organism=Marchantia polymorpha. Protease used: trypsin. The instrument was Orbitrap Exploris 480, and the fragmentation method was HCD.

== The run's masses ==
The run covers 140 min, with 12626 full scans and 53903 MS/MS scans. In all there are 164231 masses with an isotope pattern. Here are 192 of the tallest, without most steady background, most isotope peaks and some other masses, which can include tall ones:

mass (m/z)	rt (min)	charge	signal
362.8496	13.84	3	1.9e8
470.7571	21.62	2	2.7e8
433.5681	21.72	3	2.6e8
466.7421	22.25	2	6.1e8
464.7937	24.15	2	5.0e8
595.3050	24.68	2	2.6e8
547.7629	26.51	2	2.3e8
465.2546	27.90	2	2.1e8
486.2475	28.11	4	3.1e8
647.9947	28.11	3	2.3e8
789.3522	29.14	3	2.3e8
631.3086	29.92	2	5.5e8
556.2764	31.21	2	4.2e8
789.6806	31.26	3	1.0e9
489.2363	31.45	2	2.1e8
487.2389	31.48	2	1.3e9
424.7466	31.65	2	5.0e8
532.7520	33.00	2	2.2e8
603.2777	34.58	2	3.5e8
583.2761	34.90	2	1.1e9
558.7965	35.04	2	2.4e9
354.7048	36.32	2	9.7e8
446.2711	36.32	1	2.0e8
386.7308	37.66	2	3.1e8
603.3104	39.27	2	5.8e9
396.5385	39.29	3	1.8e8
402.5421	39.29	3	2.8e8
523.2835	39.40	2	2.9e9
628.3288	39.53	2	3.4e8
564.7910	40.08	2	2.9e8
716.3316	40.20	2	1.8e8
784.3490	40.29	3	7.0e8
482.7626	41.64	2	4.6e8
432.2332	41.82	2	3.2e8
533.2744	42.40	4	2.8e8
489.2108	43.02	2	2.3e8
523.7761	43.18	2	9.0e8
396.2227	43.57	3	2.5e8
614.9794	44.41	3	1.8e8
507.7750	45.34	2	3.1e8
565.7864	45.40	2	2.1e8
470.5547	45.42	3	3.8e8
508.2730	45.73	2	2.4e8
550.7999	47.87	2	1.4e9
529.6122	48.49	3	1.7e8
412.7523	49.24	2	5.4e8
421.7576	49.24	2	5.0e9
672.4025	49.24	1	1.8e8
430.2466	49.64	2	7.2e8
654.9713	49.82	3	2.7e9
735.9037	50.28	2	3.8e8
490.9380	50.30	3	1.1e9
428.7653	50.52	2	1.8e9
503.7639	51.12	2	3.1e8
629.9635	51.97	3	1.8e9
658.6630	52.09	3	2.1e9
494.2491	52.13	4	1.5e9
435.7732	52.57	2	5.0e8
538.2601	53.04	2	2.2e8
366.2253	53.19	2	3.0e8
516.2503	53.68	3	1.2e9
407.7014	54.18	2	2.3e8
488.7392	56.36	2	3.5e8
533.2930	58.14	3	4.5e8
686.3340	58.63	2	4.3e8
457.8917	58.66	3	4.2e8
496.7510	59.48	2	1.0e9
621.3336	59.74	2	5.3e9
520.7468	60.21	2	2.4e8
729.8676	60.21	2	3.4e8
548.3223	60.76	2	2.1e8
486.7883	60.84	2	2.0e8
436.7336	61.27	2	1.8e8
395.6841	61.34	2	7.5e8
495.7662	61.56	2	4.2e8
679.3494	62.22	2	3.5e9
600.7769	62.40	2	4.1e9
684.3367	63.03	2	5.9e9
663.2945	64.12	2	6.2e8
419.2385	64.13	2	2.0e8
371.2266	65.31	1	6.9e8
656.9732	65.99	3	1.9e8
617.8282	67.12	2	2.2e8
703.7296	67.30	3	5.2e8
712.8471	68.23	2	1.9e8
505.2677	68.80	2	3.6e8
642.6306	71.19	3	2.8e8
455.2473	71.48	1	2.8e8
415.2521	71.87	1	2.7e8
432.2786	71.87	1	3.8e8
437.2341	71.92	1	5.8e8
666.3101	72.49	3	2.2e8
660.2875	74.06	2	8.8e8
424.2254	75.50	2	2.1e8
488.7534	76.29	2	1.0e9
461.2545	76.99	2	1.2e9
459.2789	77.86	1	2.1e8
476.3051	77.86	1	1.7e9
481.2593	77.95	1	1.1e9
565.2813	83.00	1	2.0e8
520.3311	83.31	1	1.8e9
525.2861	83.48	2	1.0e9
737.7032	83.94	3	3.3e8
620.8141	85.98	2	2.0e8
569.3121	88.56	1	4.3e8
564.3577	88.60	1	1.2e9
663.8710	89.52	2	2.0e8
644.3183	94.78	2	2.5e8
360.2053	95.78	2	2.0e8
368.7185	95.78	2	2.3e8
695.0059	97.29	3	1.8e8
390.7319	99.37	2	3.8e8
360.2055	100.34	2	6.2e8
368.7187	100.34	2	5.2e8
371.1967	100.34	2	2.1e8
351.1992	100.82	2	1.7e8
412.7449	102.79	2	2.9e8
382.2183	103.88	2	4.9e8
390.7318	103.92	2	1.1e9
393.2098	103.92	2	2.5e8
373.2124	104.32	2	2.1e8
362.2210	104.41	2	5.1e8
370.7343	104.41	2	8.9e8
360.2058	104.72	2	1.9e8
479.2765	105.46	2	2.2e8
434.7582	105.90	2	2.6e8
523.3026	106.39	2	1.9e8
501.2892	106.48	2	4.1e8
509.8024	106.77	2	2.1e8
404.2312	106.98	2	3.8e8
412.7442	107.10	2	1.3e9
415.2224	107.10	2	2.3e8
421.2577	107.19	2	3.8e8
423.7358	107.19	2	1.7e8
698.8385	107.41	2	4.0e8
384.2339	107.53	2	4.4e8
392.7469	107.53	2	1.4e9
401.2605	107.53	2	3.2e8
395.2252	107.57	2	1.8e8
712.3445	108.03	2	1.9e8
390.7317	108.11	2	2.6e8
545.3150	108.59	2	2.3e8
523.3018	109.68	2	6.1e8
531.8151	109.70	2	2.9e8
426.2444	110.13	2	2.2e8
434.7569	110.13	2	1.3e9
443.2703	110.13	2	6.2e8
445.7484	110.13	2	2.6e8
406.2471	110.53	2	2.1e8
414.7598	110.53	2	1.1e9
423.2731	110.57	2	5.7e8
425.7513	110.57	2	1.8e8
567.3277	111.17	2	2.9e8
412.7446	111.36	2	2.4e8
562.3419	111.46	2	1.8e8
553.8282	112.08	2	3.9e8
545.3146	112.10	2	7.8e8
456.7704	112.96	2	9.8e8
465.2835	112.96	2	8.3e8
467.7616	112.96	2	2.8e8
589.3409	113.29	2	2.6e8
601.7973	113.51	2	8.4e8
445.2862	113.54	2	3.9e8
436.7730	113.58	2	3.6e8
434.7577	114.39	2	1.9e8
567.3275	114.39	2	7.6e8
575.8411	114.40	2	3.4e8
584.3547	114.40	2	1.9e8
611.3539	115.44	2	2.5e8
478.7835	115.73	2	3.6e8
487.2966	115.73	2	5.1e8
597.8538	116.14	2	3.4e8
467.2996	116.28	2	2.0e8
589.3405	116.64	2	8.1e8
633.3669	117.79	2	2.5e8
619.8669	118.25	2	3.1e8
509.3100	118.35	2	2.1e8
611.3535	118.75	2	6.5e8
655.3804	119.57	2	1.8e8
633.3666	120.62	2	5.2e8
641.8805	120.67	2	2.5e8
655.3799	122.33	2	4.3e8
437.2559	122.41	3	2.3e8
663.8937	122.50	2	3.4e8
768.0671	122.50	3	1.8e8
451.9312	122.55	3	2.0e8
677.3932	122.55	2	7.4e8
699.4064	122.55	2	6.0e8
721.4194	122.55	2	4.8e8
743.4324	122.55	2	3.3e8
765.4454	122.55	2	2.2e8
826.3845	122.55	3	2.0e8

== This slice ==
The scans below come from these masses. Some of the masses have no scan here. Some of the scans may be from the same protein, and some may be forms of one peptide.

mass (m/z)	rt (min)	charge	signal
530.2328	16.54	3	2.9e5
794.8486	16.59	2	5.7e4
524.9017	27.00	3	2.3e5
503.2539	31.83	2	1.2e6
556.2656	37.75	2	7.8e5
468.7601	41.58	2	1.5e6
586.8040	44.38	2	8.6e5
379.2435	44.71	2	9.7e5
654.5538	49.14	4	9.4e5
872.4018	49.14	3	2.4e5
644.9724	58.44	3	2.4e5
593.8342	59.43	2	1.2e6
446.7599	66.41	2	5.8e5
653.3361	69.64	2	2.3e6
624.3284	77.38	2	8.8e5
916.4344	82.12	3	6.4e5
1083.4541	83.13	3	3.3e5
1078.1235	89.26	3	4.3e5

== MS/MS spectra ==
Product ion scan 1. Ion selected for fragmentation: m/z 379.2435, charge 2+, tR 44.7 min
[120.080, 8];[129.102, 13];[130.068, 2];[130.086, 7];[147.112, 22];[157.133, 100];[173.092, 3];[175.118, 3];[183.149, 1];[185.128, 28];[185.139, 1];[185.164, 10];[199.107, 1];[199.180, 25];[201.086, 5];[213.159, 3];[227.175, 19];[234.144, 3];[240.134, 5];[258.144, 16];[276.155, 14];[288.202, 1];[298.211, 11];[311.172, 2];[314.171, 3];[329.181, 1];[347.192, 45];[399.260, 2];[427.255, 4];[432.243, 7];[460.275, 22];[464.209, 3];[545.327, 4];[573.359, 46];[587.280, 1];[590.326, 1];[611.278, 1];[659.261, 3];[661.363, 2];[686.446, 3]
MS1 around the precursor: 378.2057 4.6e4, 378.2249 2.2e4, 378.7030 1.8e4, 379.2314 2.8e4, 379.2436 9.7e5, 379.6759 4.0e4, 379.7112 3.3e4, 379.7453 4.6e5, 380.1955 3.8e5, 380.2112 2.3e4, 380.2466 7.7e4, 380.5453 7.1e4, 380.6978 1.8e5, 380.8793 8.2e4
Top candidate: AILIAEK (very strong, 99%)
Peaks accounted for: 147.11: y1 | 276.16: y2 | 347.19: y3 | 460.28: y4 | 573.36: y5 | 686.45: y6 | 185.13: b2 | 298.21: b3 | 129.10: y1-18 | 130.09: y1-17 | 258.14: y2-18 | 329.18: y3-18 | 157.13: a2 | 173.09: AE-28 internal | 199.18: IL-28 internal | 201.09: AE internal | 227.18: IL internal | 314.17: IAE internal | 427.26: LIAE internal

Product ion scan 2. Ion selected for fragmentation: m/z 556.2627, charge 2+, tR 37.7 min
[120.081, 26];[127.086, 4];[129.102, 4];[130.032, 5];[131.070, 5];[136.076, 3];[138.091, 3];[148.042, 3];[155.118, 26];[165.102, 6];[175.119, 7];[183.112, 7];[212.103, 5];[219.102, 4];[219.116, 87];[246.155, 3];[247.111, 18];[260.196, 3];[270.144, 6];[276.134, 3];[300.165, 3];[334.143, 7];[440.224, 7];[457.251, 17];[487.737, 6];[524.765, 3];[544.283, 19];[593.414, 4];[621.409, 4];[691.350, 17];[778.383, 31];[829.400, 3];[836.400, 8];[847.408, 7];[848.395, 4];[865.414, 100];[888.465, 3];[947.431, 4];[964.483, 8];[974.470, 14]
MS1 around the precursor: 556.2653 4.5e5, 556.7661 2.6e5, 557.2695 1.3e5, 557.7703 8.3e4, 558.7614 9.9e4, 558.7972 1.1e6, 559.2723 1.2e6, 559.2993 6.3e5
Top candidate: M(ox)VSSFSPNAR (very strong, 99%)
Peaks accounted for: 175.12: y1 | 246.16: y2 | 457.25: y4 | 544.28: y5 | 691.35: y6 | 778.38: y7 | 865.41: y8 | 964.48: y9 | 247.11: b2 | 334.14: b3 | 440.22: y4-17 | 847.41: y8-18 | 848.40: y8-17 | 183.11: b2-64 | 270.14: b3-64 | 219.12: a2 | 212.10: PN internal | 120.08: F immonium

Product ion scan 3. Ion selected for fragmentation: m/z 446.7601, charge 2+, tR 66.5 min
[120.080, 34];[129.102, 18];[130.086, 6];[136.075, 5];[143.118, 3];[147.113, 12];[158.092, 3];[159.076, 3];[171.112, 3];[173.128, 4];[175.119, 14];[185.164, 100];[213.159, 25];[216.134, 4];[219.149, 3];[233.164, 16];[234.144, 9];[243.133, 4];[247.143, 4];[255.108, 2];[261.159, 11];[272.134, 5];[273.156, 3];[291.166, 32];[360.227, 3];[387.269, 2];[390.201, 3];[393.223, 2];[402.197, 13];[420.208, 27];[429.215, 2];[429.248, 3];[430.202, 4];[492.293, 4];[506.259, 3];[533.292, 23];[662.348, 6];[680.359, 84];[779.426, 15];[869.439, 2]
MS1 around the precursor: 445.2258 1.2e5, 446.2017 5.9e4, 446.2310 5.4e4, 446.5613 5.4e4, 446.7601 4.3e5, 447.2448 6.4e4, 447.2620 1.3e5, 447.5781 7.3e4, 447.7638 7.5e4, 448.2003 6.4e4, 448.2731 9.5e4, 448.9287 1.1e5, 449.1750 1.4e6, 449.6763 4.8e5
Top candidate: LVFLEGSK (very strong, 99%)
Peaks accounted for: 147.11: y1 | 234.14: y2 | 291.17: y3 | 420.21: y4 | 533.29: y5 | 680.36: y6 | 779.43: y7 | 213.16: b2 | 360.23: b3 | 129.10: y1-18 | 130.09: y1-17 | 216.13: y2-18 | 273.16: y3-18 | 402.20: y4-18 | 662.35: y6-18 | 185.16: a2 | 219.15: VF-28 internal | 233.16: FL-28 internal | 243.13: LE internal | 247.14: VF internal | 261.16: FL internal | 390.20: FLE internal | 120.08: F immonium

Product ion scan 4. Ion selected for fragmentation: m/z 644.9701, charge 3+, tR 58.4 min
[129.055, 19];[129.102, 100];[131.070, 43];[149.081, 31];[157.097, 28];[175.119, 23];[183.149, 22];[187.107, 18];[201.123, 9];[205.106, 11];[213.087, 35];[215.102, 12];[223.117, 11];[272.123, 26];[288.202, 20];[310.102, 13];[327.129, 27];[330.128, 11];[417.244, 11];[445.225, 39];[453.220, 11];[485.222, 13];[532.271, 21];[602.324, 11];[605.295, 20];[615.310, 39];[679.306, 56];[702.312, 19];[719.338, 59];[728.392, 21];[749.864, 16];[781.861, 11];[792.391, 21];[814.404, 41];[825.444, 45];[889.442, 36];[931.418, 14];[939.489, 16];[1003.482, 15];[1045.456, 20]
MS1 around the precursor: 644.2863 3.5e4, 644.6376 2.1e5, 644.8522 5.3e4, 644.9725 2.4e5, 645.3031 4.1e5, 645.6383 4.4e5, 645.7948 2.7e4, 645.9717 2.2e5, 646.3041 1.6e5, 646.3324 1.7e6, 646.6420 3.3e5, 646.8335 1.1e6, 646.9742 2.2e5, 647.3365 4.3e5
Top candidate: GVDVDIEM(ox)DKPDVAQER as its M+1 isotope (moderate, 70%)
Peaks accounted for: 175.12: y1 | 602.32: y5 | 814.40: y7 | 157.10: b2 | 272.12: b3 | 129.10: a2 | 330.13: DVD internal

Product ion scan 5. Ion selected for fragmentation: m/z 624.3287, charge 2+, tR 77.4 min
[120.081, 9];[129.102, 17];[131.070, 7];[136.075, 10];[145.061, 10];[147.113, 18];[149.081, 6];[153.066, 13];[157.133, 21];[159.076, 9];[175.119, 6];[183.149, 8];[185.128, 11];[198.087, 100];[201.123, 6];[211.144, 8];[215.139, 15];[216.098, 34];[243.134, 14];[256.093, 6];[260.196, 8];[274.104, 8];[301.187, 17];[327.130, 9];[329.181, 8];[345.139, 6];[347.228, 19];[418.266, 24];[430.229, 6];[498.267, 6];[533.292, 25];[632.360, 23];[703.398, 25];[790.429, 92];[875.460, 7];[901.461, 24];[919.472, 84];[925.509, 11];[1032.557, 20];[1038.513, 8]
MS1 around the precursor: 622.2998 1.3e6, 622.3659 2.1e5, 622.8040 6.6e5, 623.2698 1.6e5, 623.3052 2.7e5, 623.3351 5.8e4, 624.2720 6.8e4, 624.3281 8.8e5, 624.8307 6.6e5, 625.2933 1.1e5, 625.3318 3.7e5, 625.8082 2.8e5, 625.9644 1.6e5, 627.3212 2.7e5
Top candidate: GSALESAVDASLK (very strong, 99%)
Peaks accounted for: 147.11: y1 | 260.20: y2 | 347.23: y3 | 418.27: y4 | 533.29: y5 | 632.36: y6 | 703.40: y7 | 790.43: y8 | 919.47: y9 | 1032.56: y10 | 145.06: b2 | 216.10: b3 | 329.18: b4 | 129.10: y1-18 | 901.46: y9-18 | 198.09: b3-18 | 301.19: a4 | 157.13: AL-28 internal | 159.08: SA internal | 185.13: AL internal | 201.12: SL internal | 215.14: LE-28 internal | 243.13: LE internal | 256.09: DAS-18 internal | 274.10: DAS internal

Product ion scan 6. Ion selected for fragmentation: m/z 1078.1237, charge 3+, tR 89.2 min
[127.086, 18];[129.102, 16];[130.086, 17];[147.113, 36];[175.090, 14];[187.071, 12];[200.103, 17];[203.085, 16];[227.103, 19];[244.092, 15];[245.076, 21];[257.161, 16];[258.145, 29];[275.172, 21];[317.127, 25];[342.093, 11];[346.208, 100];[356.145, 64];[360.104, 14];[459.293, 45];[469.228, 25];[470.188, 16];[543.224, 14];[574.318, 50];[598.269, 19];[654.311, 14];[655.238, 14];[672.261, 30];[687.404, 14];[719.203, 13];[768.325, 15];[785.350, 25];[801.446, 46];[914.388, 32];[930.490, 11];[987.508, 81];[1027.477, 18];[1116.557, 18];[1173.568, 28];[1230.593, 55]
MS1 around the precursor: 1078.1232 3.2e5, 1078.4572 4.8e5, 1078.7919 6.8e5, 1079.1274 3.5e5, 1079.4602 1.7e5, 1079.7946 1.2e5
Top candidate: AMNPEEIELQEDDEDDEGGEGENLDIAQK (very strong, 99%)
Peaks accounted for: 147.11: y1 | 275.17: y2 | 346.21: y3 | 459.29: y4 | 574.32: y5 | 687.40: y6 | 801.45: y7 | 930.49: y8 | 987.51: y9 | 1116.56: y10 | 1173.57: y11 | 1230.59: y12 | 203.09: b2 | 317.13: b3 | 543.22: b5 | 672.26: b6 | 785.35: b7 | 914.39: b8 | 1027.48: b9 | 129.10: y1-18 | 130.09: y1-17 | 257.16: y2-18 | 258.15: y2-17 | 655.24: b6-17 | 768.33: b7-17 | 175.09: a2 | 187.07: EG internal | 200.10: AQ internal | 227.10: PE internal | 244.09: EN internal | 245.08: ED internal | 342.09: EDD-18 internal | 356.15: PEE internal | 360.10: EDD internal | 469.23: PEEI internal | 470.19: NPEE internal | 598.27: PEEIE internal

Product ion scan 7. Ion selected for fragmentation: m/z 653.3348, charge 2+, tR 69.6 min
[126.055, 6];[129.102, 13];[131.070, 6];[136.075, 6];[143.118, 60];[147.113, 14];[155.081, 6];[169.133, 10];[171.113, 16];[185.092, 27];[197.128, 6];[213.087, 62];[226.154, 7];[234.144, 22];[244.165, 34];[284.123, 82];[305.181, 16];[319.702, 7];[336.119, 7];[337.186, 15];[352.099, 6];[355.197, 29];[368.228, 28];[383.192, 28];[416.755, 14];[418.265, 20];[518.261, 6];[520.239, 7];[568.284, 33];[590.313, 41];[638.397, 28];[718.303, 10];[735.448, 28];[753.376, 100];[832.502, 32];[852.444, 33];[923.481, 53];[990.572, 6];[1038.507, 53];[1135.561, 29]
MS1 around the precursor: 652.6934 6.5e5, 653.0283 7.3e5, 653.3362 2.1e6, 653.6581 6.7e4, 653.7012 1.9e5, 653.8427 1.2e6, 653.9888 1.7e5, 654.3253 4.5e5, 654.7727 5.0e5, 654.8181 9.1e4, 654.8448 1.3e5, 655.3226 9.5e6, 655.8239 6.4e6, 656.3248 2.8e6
Top candidate: AVPDAVYGDLASK (very strong, 99%)
Peaks accounted for: 147.11: y1 | 234.14: y2 | 305.18: y3 | 418.27: y4 | 590.31: y6 | 753.38: y7 | 852.44: y8 | 923.48: y9 | 1038.51: y10 | 1135.56: y11 | 568.28: y11(2+) | 171.11: b2 | 383.19: b4 | 129.10: y1-18 | 143.12: a2 | 355.20: a4 | 169.13: VP-28 internal | 185.09: PD-28 internal | 197.13: VP internal | 213.09: PD internal | 284.12: PDA internal | 336.12: YGD internal | 136.08: Y immonium
Another precursor seems to contribute: ASQAQNIGPVGTPPPVVAPR (3+), giving 638.40: y6 | 735.45: y7 | 832.50: y8 | 990.57: y10

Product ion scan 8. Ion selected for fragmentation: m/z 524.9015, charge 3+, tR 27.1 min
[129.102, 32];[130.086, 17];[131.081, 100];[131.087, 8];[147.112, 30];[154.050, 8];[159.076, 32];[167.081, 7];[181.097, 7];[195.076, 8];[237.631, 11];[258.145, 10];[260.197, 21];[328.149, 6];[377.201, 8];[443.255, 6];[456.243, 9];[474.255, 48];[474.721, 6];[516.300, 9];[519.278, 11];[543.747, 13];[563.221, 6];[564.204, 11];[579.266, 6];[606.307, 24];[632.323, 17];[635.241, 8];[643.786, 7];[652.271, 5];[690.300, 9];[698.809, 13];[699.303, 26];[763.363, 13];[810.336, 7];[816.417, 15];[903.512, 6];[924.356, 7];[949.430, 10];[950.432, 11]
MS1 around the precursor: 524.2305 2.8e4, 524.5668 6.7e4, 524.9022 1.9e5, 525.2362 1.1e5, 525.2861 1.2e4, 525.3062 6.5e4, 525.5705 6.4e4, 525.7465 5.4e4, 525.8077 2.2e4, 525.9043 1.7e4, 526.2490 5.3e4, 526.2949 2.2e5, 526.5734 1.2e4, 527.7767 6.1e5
Top candidate: SAQEAHDAMSAPTEK (very strong, 99%)
Peaks accounted for: 147.11: y1 | 377.20: y3 | 474.26: y4 | 237.63: y4(2+) | 632.32: y6 | 763.36: y7 | 949.43: y9 | 543.75: y10(2+) | 579.27: y11(2+) | 643.79: y12(2+) | 159.08: b2 | 810.34: b8 | 129.10: y1-18 | 130.09: y1-17 | 258.15: y2-18 | 456.24: y4-18 | 698.81: y13-18(2+) | 699.30: y13-17(2+) | 924.36: b9-17 | 131.08: a2 | 328.15: PTE internal | 950.43: y9 M+1

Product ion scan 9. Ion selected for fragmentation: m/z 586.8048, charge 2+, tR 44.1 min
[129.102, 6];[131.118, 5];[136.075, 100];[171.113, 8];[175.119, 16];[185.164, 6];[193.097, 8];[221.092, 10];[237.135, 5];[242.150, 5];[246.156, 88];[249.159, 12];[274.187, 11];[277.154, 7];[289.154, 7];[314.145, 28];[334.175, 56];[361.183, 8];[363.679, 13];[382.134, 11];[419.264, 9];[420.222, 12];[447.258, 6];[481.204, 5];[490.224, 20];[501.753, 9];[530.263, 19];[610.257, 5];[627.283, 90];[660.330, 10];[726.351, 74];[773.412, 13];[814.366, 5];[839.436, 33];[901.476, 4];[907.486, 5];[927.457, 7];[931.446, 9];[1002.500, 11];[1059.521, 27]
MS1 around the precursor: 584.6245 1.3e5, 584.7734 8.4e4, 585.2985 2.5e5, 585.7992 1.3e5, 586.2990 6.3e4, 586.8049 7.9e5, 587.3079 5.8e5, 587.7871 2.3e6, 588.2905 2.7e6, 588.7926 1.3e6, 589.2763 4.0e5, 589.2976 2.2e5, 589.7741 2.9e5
Top candidate: IGYLVHEDAR (very strong, 99%)
Peaks accounted for: 175.12: y1 | 246.16: y2 | 361.18: y3 | 490.22: y4 | 627.28: y5 | 314.15: y5(2+) | 726.35: y6 | 363.68: y6(2+) | 839.44: y7 | 420.22: y7(2+) | 1002.50: y8 | 501.75: y8(2+) | 1059.52: y9 | 530.26: y9(2+) | 171.11: b2 | 334.18: b3 | 447.26: b4 | 927.46: b8 | 610.26: y5-17 | 419.26: a4 | 193.10: GY-28 internal | 221.09: GY internal | 237.14: VH internal | 249.16: YL-28 internal | 277.15: YL internal | 382.13: HED internal | 481.20: VHED internal | 136.08: Y immonium

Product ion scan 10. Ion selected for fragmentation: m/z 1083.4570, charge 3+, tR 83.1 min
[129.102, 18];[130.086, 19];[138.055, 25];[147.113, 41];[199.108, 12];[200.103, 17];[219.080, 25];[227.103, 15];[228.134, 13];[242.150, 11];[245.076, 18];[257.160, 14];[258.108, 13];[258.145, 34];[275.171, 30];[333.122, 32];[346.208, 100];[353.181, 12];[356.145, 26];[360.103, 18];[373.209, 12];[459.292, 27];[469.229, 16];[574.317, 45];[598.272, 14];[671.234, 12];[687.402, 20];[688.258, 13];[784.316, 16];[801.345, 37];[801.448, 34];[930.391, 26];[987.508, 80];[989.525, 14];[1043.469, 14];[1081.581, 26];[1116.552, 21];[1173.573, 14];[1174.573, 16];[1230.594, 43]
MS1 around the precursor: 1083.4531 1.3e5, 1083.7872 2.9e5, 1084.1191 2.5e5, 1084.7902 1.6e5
Against scan 6, the neutral mass is about 16.00 Da heavier. The peaks in common include scan 6's y4, y5, y6, y7, y9, y10, y11 and y12. Shifted by that mass: scan 6's b2 to 219.08, b3 to 333.12, b6 to 688.26, b7 to 801.35, b8 to 930.39.
Top candidate: AM(ox)NPEEIELQEDDEDDEGGEGENLDIAQK (very strong, 99%)
Peaks accounted for: 147.11: y1 | 275.17: y2 | 346.21: y3 | 459.29: y4 | 574.32: y5 | 687.40: y6 | 801.45: y7 | 987.51: y9 | 1116.55: y10 | 1173.57: y11 | 1230.59: y12 | 219.08: b2 | 333.12: b3 | 688.26: b6 | 801.35: b7 | 930.39: b8 | 1043.47: b9 | 129.10: y1-18 | 130.09: y1-17 | 257.16: y2-18 | 258.15: y2-17 | 671.23: b6-17 | 784.32: b7-17 | 199.11: PE-28 internal | 200.10: AQ internal | 227.10: PE internal | 228.13: NL internal | 242.15: LQ internal | 245.08: ED internal | 258.11: QE internal | 356.15: PEE internal | 360.10: EDD internal | 469.23: PEEI internal | 598.27: PEEIE internal | 1174.57: y11 M+1

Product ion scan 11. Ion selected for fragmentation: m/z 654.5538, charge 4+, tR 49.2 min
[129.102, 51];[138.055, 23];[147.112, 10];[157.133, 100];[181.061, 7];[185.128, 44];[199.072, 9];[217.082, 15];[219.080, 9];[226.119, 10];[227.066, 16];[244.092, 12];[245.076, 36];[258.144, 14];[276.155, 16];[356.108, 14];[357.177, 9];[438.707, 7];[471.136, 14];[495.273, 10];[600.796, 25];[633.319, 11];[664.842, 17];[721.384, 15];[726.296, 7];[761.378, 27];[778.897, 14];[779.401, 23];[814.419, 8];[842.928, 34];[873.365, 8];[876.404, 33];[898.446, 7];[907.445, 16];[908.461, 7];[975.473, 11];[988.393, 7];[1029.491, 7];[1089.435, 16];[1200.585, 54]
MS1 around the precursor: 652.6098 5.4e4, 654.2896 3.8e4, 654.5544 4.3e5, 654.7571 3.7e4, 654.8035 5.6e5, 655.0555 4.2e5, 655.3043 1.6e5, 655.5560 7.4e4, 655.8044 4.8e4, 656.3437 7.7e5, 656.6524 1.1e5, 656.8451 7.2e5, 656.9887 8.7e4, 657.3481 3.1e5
Top candidate: ALEDEDEEGADLKPQVN(deam)GAGGKDEK (very strong, 99%)
Peaks accounted for: 147.11: y1 | 276.16: y2 | 633.32: y6 | 761.38: y8 | 876.40: y9 | 438.71: y9(2+) | 975.47: y10 | 1200.59: y12 | 600.80: y12(2+) | 664.84: y13(2+) | 721.38: y14(2+) | 778.90: y15(2+) | 814.42: y16(2+) | 842.93: y17(2+) | 907.45: y18(2+) | 1029.49: y20(2+) | 185.13: b2 | 129.10: y1-18 | 258.14: y2-18 | 898.45: y18-18(2+) | 157.13: a2 | 217.08: ED-28 internal | 226.12: PQ internal | 227.07: ED-18 internal | 244.09: GAD internal | 245.08: ED internal | 357.18: GADL internal | 779.40: y15(2+) M+1

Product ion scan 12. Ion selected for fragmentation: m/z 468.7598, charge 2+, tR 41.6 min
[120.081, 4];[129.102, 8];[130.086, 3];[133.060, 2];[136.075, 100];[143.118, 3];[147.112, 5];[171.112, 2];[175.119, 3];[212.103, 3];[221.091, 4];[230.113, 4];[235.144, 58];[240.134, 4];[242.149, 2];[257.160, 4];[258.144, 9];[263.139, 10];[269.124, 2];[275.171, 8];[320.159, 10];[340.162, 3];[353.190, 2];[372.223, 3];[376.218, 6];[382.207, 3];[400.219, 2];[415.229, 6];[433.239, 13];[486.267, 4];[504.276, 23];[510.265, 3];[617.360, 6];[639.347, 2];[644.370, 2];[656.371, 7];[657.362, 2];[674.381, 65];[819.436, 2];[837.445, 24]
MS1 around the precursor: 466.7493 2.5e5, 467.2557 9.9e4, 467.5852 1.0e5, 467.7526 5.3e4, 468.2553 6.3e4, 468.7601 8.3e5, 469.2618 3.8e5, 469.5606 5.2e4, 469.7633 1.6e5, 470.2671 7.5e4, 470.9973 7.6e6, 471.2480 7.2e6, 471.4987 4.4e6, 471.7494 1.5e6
Top candidate: VYGLAGTQK (very strong, 99%)
Peaks accounted for: 147.11: y1 | 275.17: y2 | 376.22: y3 | 617.36: y6 | 674.38: y7 | 837.45: y8 | 263.14: b2 | 320.16: b3 | 433.24: b4 | 504.28: b5 | 129.10: y1-18 | 130.09: y1-17 | 257.16: y2-18 | 258.14: y2-17 | 656.37: y7-18 | 819.44: y8-18 | 415.23: b4-18 | 486.27: b5-18 | 235.14: a2 | 143.12: GL-28 internal | 171.11: GL internal | 212.10: TQ-18 internal | 221.09: YG internal | 230.11: TQ internal | 242.15: GLA internal | 136.08: Y immonium

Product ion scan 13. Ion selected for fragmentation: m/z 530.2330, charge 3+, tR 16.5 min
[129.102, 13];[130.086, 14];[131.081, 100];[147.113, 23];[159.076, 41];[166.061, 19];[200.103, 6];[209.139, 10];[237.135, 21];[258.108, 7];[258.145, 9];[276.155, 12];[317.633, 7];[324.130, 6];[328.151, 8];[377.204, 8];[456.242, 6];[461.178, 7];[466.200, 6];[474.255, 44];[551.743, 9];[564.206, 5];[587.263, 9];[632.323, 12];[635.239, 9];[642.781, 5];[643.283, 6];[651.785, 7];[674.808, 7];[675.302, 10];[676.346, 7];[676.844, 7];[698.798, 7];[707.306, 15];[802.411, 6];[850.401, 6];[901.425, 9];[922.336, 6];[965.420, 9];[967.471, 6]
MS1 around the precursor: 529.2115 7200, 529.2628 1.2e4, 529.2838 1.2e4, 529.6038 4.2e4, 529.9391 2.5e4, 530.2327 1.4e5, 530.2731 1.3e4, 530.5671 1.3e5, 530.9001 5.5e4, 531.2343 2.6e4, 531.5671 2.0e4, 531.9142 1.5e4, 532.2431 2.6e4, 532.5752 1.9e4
Against scan 8, the neutral mass is about 15.99 Da heavier. Recurring here: that scan's b2, y1, y3, y4 and y6. Moved by the same mass, divided by the ion's charge: scan 8's y9 to 965.42, y10(2+) to 551.74, y11(2+) to 587.26, y12(2+) to 651.79.
Top candidate: SAQEAHDAM(ox)SAPTEK (very strong, 99%)
Peaks accounted for: 147.11: y1 | 276.16: y2 | 377.20: y3 | 474.26: y4 | 632.32: y6 | 850.40: y8 | 965.42: y9 | 551.74: y10(2+) | 587.26: y11(2+) | 651.79: y12(2+) | 159.08: b2 | 129.10: y1-18 | 130.09: y1-17 | 258.15: y2-18 | 456.24: y4-18 | 901.43: y9-64 | 642.78: y12-18(2+) | 707.31: y13-17(2+) | 131.08: a2 | 200.10: AQ internal | 258.11: QE internal | 324.13: AHD internal | 328.15: PTE internal | 466.20: QEAH internal | 643.28: y12-18(2+) M+1

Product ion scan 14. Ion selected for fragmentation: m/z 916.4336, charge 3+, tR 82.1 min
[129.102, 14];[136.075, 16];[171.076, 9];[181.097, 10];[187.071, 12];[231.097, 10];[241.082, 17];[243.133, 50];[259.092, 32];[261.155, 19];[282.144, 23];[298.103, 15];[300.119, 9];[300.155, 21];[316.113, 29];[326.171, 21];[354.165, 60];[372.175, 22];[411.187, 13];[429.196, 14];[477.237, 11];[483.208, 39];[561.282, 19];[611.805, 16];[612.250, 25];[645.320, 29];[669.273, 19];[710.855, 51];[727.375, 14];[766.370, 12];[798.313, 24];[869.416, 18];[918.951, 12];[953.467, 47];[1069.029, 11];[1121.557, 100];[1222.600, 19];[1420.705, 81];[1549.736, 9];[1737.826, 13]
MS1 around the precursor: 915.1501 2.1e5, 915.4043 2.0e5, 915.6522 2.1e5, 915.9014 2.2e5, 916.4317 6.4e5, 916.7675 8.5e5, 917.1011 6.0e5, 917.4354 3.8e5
Top candidate: (pyro)-QELEEGEIVSTEPTTPAPEHSLENK (very strong, 99%)
Peaks accounted for: 261.16: y2 | 727.38: y6 | 953.47: y8 | 477.24: y8(2+) | 1121.56: y10 | 561.28: y10(2+) | 1222.60: y11 | 611.81: y11(2+) | 1420.71: y13 | 710.86: y13(2+) | 1549.74: y14 | 1737.83: y16 | 869.42: y16(2+) | 918.95: y17(2+) | 241.08: b2 | 354.17: b3 | 483.21: b4 | 612.25: b5 | 669.27: b6 | 798.31: b7 | 129.10: y1-18 | 766.37: y14-18(2+) | 326.17: a3 | 187.07: EG internal | 231.10: TE internal | 243.13: EL internal | 259.09: EE internal | 282.14: GEI-18 internal | 298.10: EEG-18 internal | 300.16: GEI internal | 316.11: EEG internal | 372.18: ELE internal | 429.20: LEEG internal

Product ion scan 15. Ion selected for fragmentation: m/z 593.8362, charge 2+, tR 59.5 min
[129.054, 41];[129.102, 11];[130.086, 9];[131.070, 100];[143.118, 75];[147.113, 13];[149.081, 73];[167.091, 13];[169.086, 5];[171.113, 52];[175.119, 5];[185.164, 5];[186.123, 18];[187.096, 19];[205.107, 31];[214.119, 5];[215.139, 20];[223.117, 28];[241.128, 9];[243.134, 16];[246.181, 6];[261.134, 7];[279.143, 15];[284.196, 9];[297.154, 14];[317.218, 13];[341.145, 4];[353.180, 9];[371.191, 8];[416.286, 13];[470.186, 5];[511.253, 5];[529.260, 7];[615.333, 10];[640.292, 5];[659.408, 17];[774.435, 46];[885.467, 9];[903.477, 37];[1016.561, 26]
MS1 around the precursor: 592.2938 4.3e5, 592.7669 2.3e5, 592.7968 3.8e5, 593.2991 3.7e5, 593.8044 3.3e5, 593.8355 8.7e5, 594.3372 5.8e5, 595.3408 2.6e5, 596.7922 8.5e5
Top candidate: AVLEDGSVVAVK (very strong, 99%)
Peaks accounted for: 147.11: y1 | 246.18: y2 | 317.22: y3 | 416.29: y4 | 659.41: y7 | 774.44: y8 | 903.48: y9 | 1016.56: y10 | 171.11: b2 | 284.20: b3 | 129.10: y1-18 | 130.09: y1-17 | 885.47: y9-18 | 143.12: a2 | 215.14: LE-28 internal | 243.13: LE internal

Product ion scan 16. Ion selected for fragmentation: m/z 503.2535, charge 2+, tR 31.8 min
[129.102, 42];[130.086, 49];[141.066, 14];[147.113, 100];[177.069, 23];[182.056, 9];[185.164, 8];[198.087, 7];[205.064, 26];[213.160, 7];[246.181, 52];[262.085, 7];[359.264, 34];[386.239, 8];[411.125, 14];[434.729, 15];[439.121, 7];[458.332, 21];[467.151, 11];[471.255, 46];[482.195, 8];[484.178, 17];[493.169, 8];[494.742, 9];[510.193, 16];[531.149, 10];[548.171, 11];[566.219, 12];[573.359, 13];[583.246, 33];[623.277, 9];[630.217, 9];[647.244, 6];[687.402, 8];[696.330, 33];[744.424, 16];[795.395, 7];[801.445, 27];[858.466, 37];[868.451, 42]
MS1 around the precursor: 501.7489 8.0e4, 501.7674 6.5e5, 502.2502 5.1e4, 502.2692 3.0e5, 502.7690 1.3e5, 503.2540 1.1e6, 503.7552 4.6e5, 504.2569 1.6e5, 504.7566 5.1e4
Top candidate: M(ox)GGGNDVLVK (very strong, 99%)
Peaks accounted for: 147.11: y1 | 246.18: y2 | 359.26: y3 | 458.33: y4 | 573.36: y5 | 687.40: y6 | 744.42: y7 | 801.45: y8 | 858.47: y9 | 205.06: b2 | 262.09: b3 | 548.17: b6 | 647.24: b7 | 129.10: y1-18 | 130.09: y1-17 | 141.07: b2-64 | 198.09: b3-64 | 484.18: b6-64 | 531.15: b6-17 | 583.25: b7-64 | 630.22: b7-17 | 696.33: b8-64 | 795.40: b9-64 | 177.07: a2 | 471.26: parent-64(2+) | 494.74: parent-17(2+) | 185.16: VL-28 internal | 213.16: VL internal

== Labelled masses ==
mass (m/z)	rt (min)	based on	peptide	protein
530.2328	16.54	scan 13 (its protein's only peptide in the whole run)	SAQEAHDAM(ox)SAPTEK	Fatty acid hydroxylase domain-containing protein (A0A176W624) (rests on one peptide)
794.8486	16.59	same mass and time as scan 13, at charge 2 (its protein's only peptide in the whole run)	SAQEAHDAM(ox)SAPTEK	Fatty acid hydroxylase domain-containing protein (A0A176W624) (rests on one peptide)
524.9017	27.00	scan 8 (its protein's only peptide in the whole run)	SAQEAHDAMSAPTEK	Fatty acid hydroxylase domain-containing protein (A0A176W624) (rests on one peptide)
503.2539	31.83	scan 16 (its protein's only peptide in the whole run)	M(ox)GGGNDVLVK	Uncharacterized protein (A0AAF6BS44) (rests on one peptide)
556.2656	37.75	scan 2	M(ox)VSSFSPNAR	ABC transporter domain-containing protein (A0A176VC73)
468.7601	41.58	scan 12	VYGLAGTQK	ABC transporter domain-containing protein (A0A176VC73)
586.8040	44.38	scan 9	IGYLVHEDAR	eIF-4F 25 kDa subunit (A0A176WBP8)
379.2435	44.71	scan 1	AILIAEK	phosphoglycerate mutase (2,3-diphosphoglycerate-independent) (A0A176WRA1)
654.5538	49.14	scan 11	ALEDEDEEGADLKPQVN(deam)GAGGKDEK	Pre-mRNA-splicing factor SYF1 (A0A176VVV3)
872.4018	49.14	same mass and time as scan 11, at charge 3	ALEDEDEEGADLKPQVN(deam)GAGGKDEK	Pre-mRNA-splicing factor SYF1 (A0A176VVV3)
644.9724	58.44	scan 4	GVDVDIEM(ox)DKPDVAQER as its M+1 isotope (uncertain)	ABC transporter domain-containing protein (A0A176VC73), if the peptide is right
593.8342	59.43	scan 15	AVLEDGSVVAVK	Protein kinase domain-containing protein (A0A176WKL1)
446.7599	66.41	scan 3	LVFLEGSK	Protein kinase domain-containing protein (A0A176WKL1)
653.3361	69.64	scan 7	AVPDAVYGDLASK	Pre-mRNA-splicing factor SYF1 (A0A176VVV3)
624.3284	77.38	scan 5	GSALESAVDASLK	ABC transporter domain-containing protein (A0A176VC73)
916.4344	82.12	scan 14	(pyro)-QELEEGEIVSTEPTTPAPEHSLENK	eIF-4F 25 kDa subunit (A0A176WBP8)
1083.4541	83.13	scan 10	AM(ox)NPEEIELQEDDEDDEGGEGENLDIAQK	Pre-mRNA-splicing factor SYF1 (A0A176VVV3)
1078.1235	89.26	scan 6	AMNPEEIELQEDDEDDEGGEGENLDIAQK	Pre-mRNA-splicing factor SYF1 (A0A176VVV3)

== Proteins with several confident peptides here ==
- Scans 2, 5 and 12: 3 peptides of ABC transporter domain-containing protein (AXG93_2376s1090, A0A176VC73). These scans cover residues 732-744, 871-880 and 882-890 of its 944 residues. Scan 4 may belong here too.
- Scans 3 and 15: 2 peptides of Protein kinase domain-containing protein (AXG93_4689s1750, A0A176WKL1). These scans cover residues 352-359 and 386-397 of its 669 residues.
- Scans 6, 7, 10 and 11: 3 peptides of Pre-mRNA-splicing factor SYF1 (AXG93_2036s1020, A0A176VVV3). These scans cover residues 307-331 and 849-890 of its 920 residues.
- Scans 9 and 14: 2 peptides of eIF-4F 25 kDa subunit (AXG93_3016s1100, A0A176WBP8). These scans cover residues 22-46 and 272-281 of its 293 residues.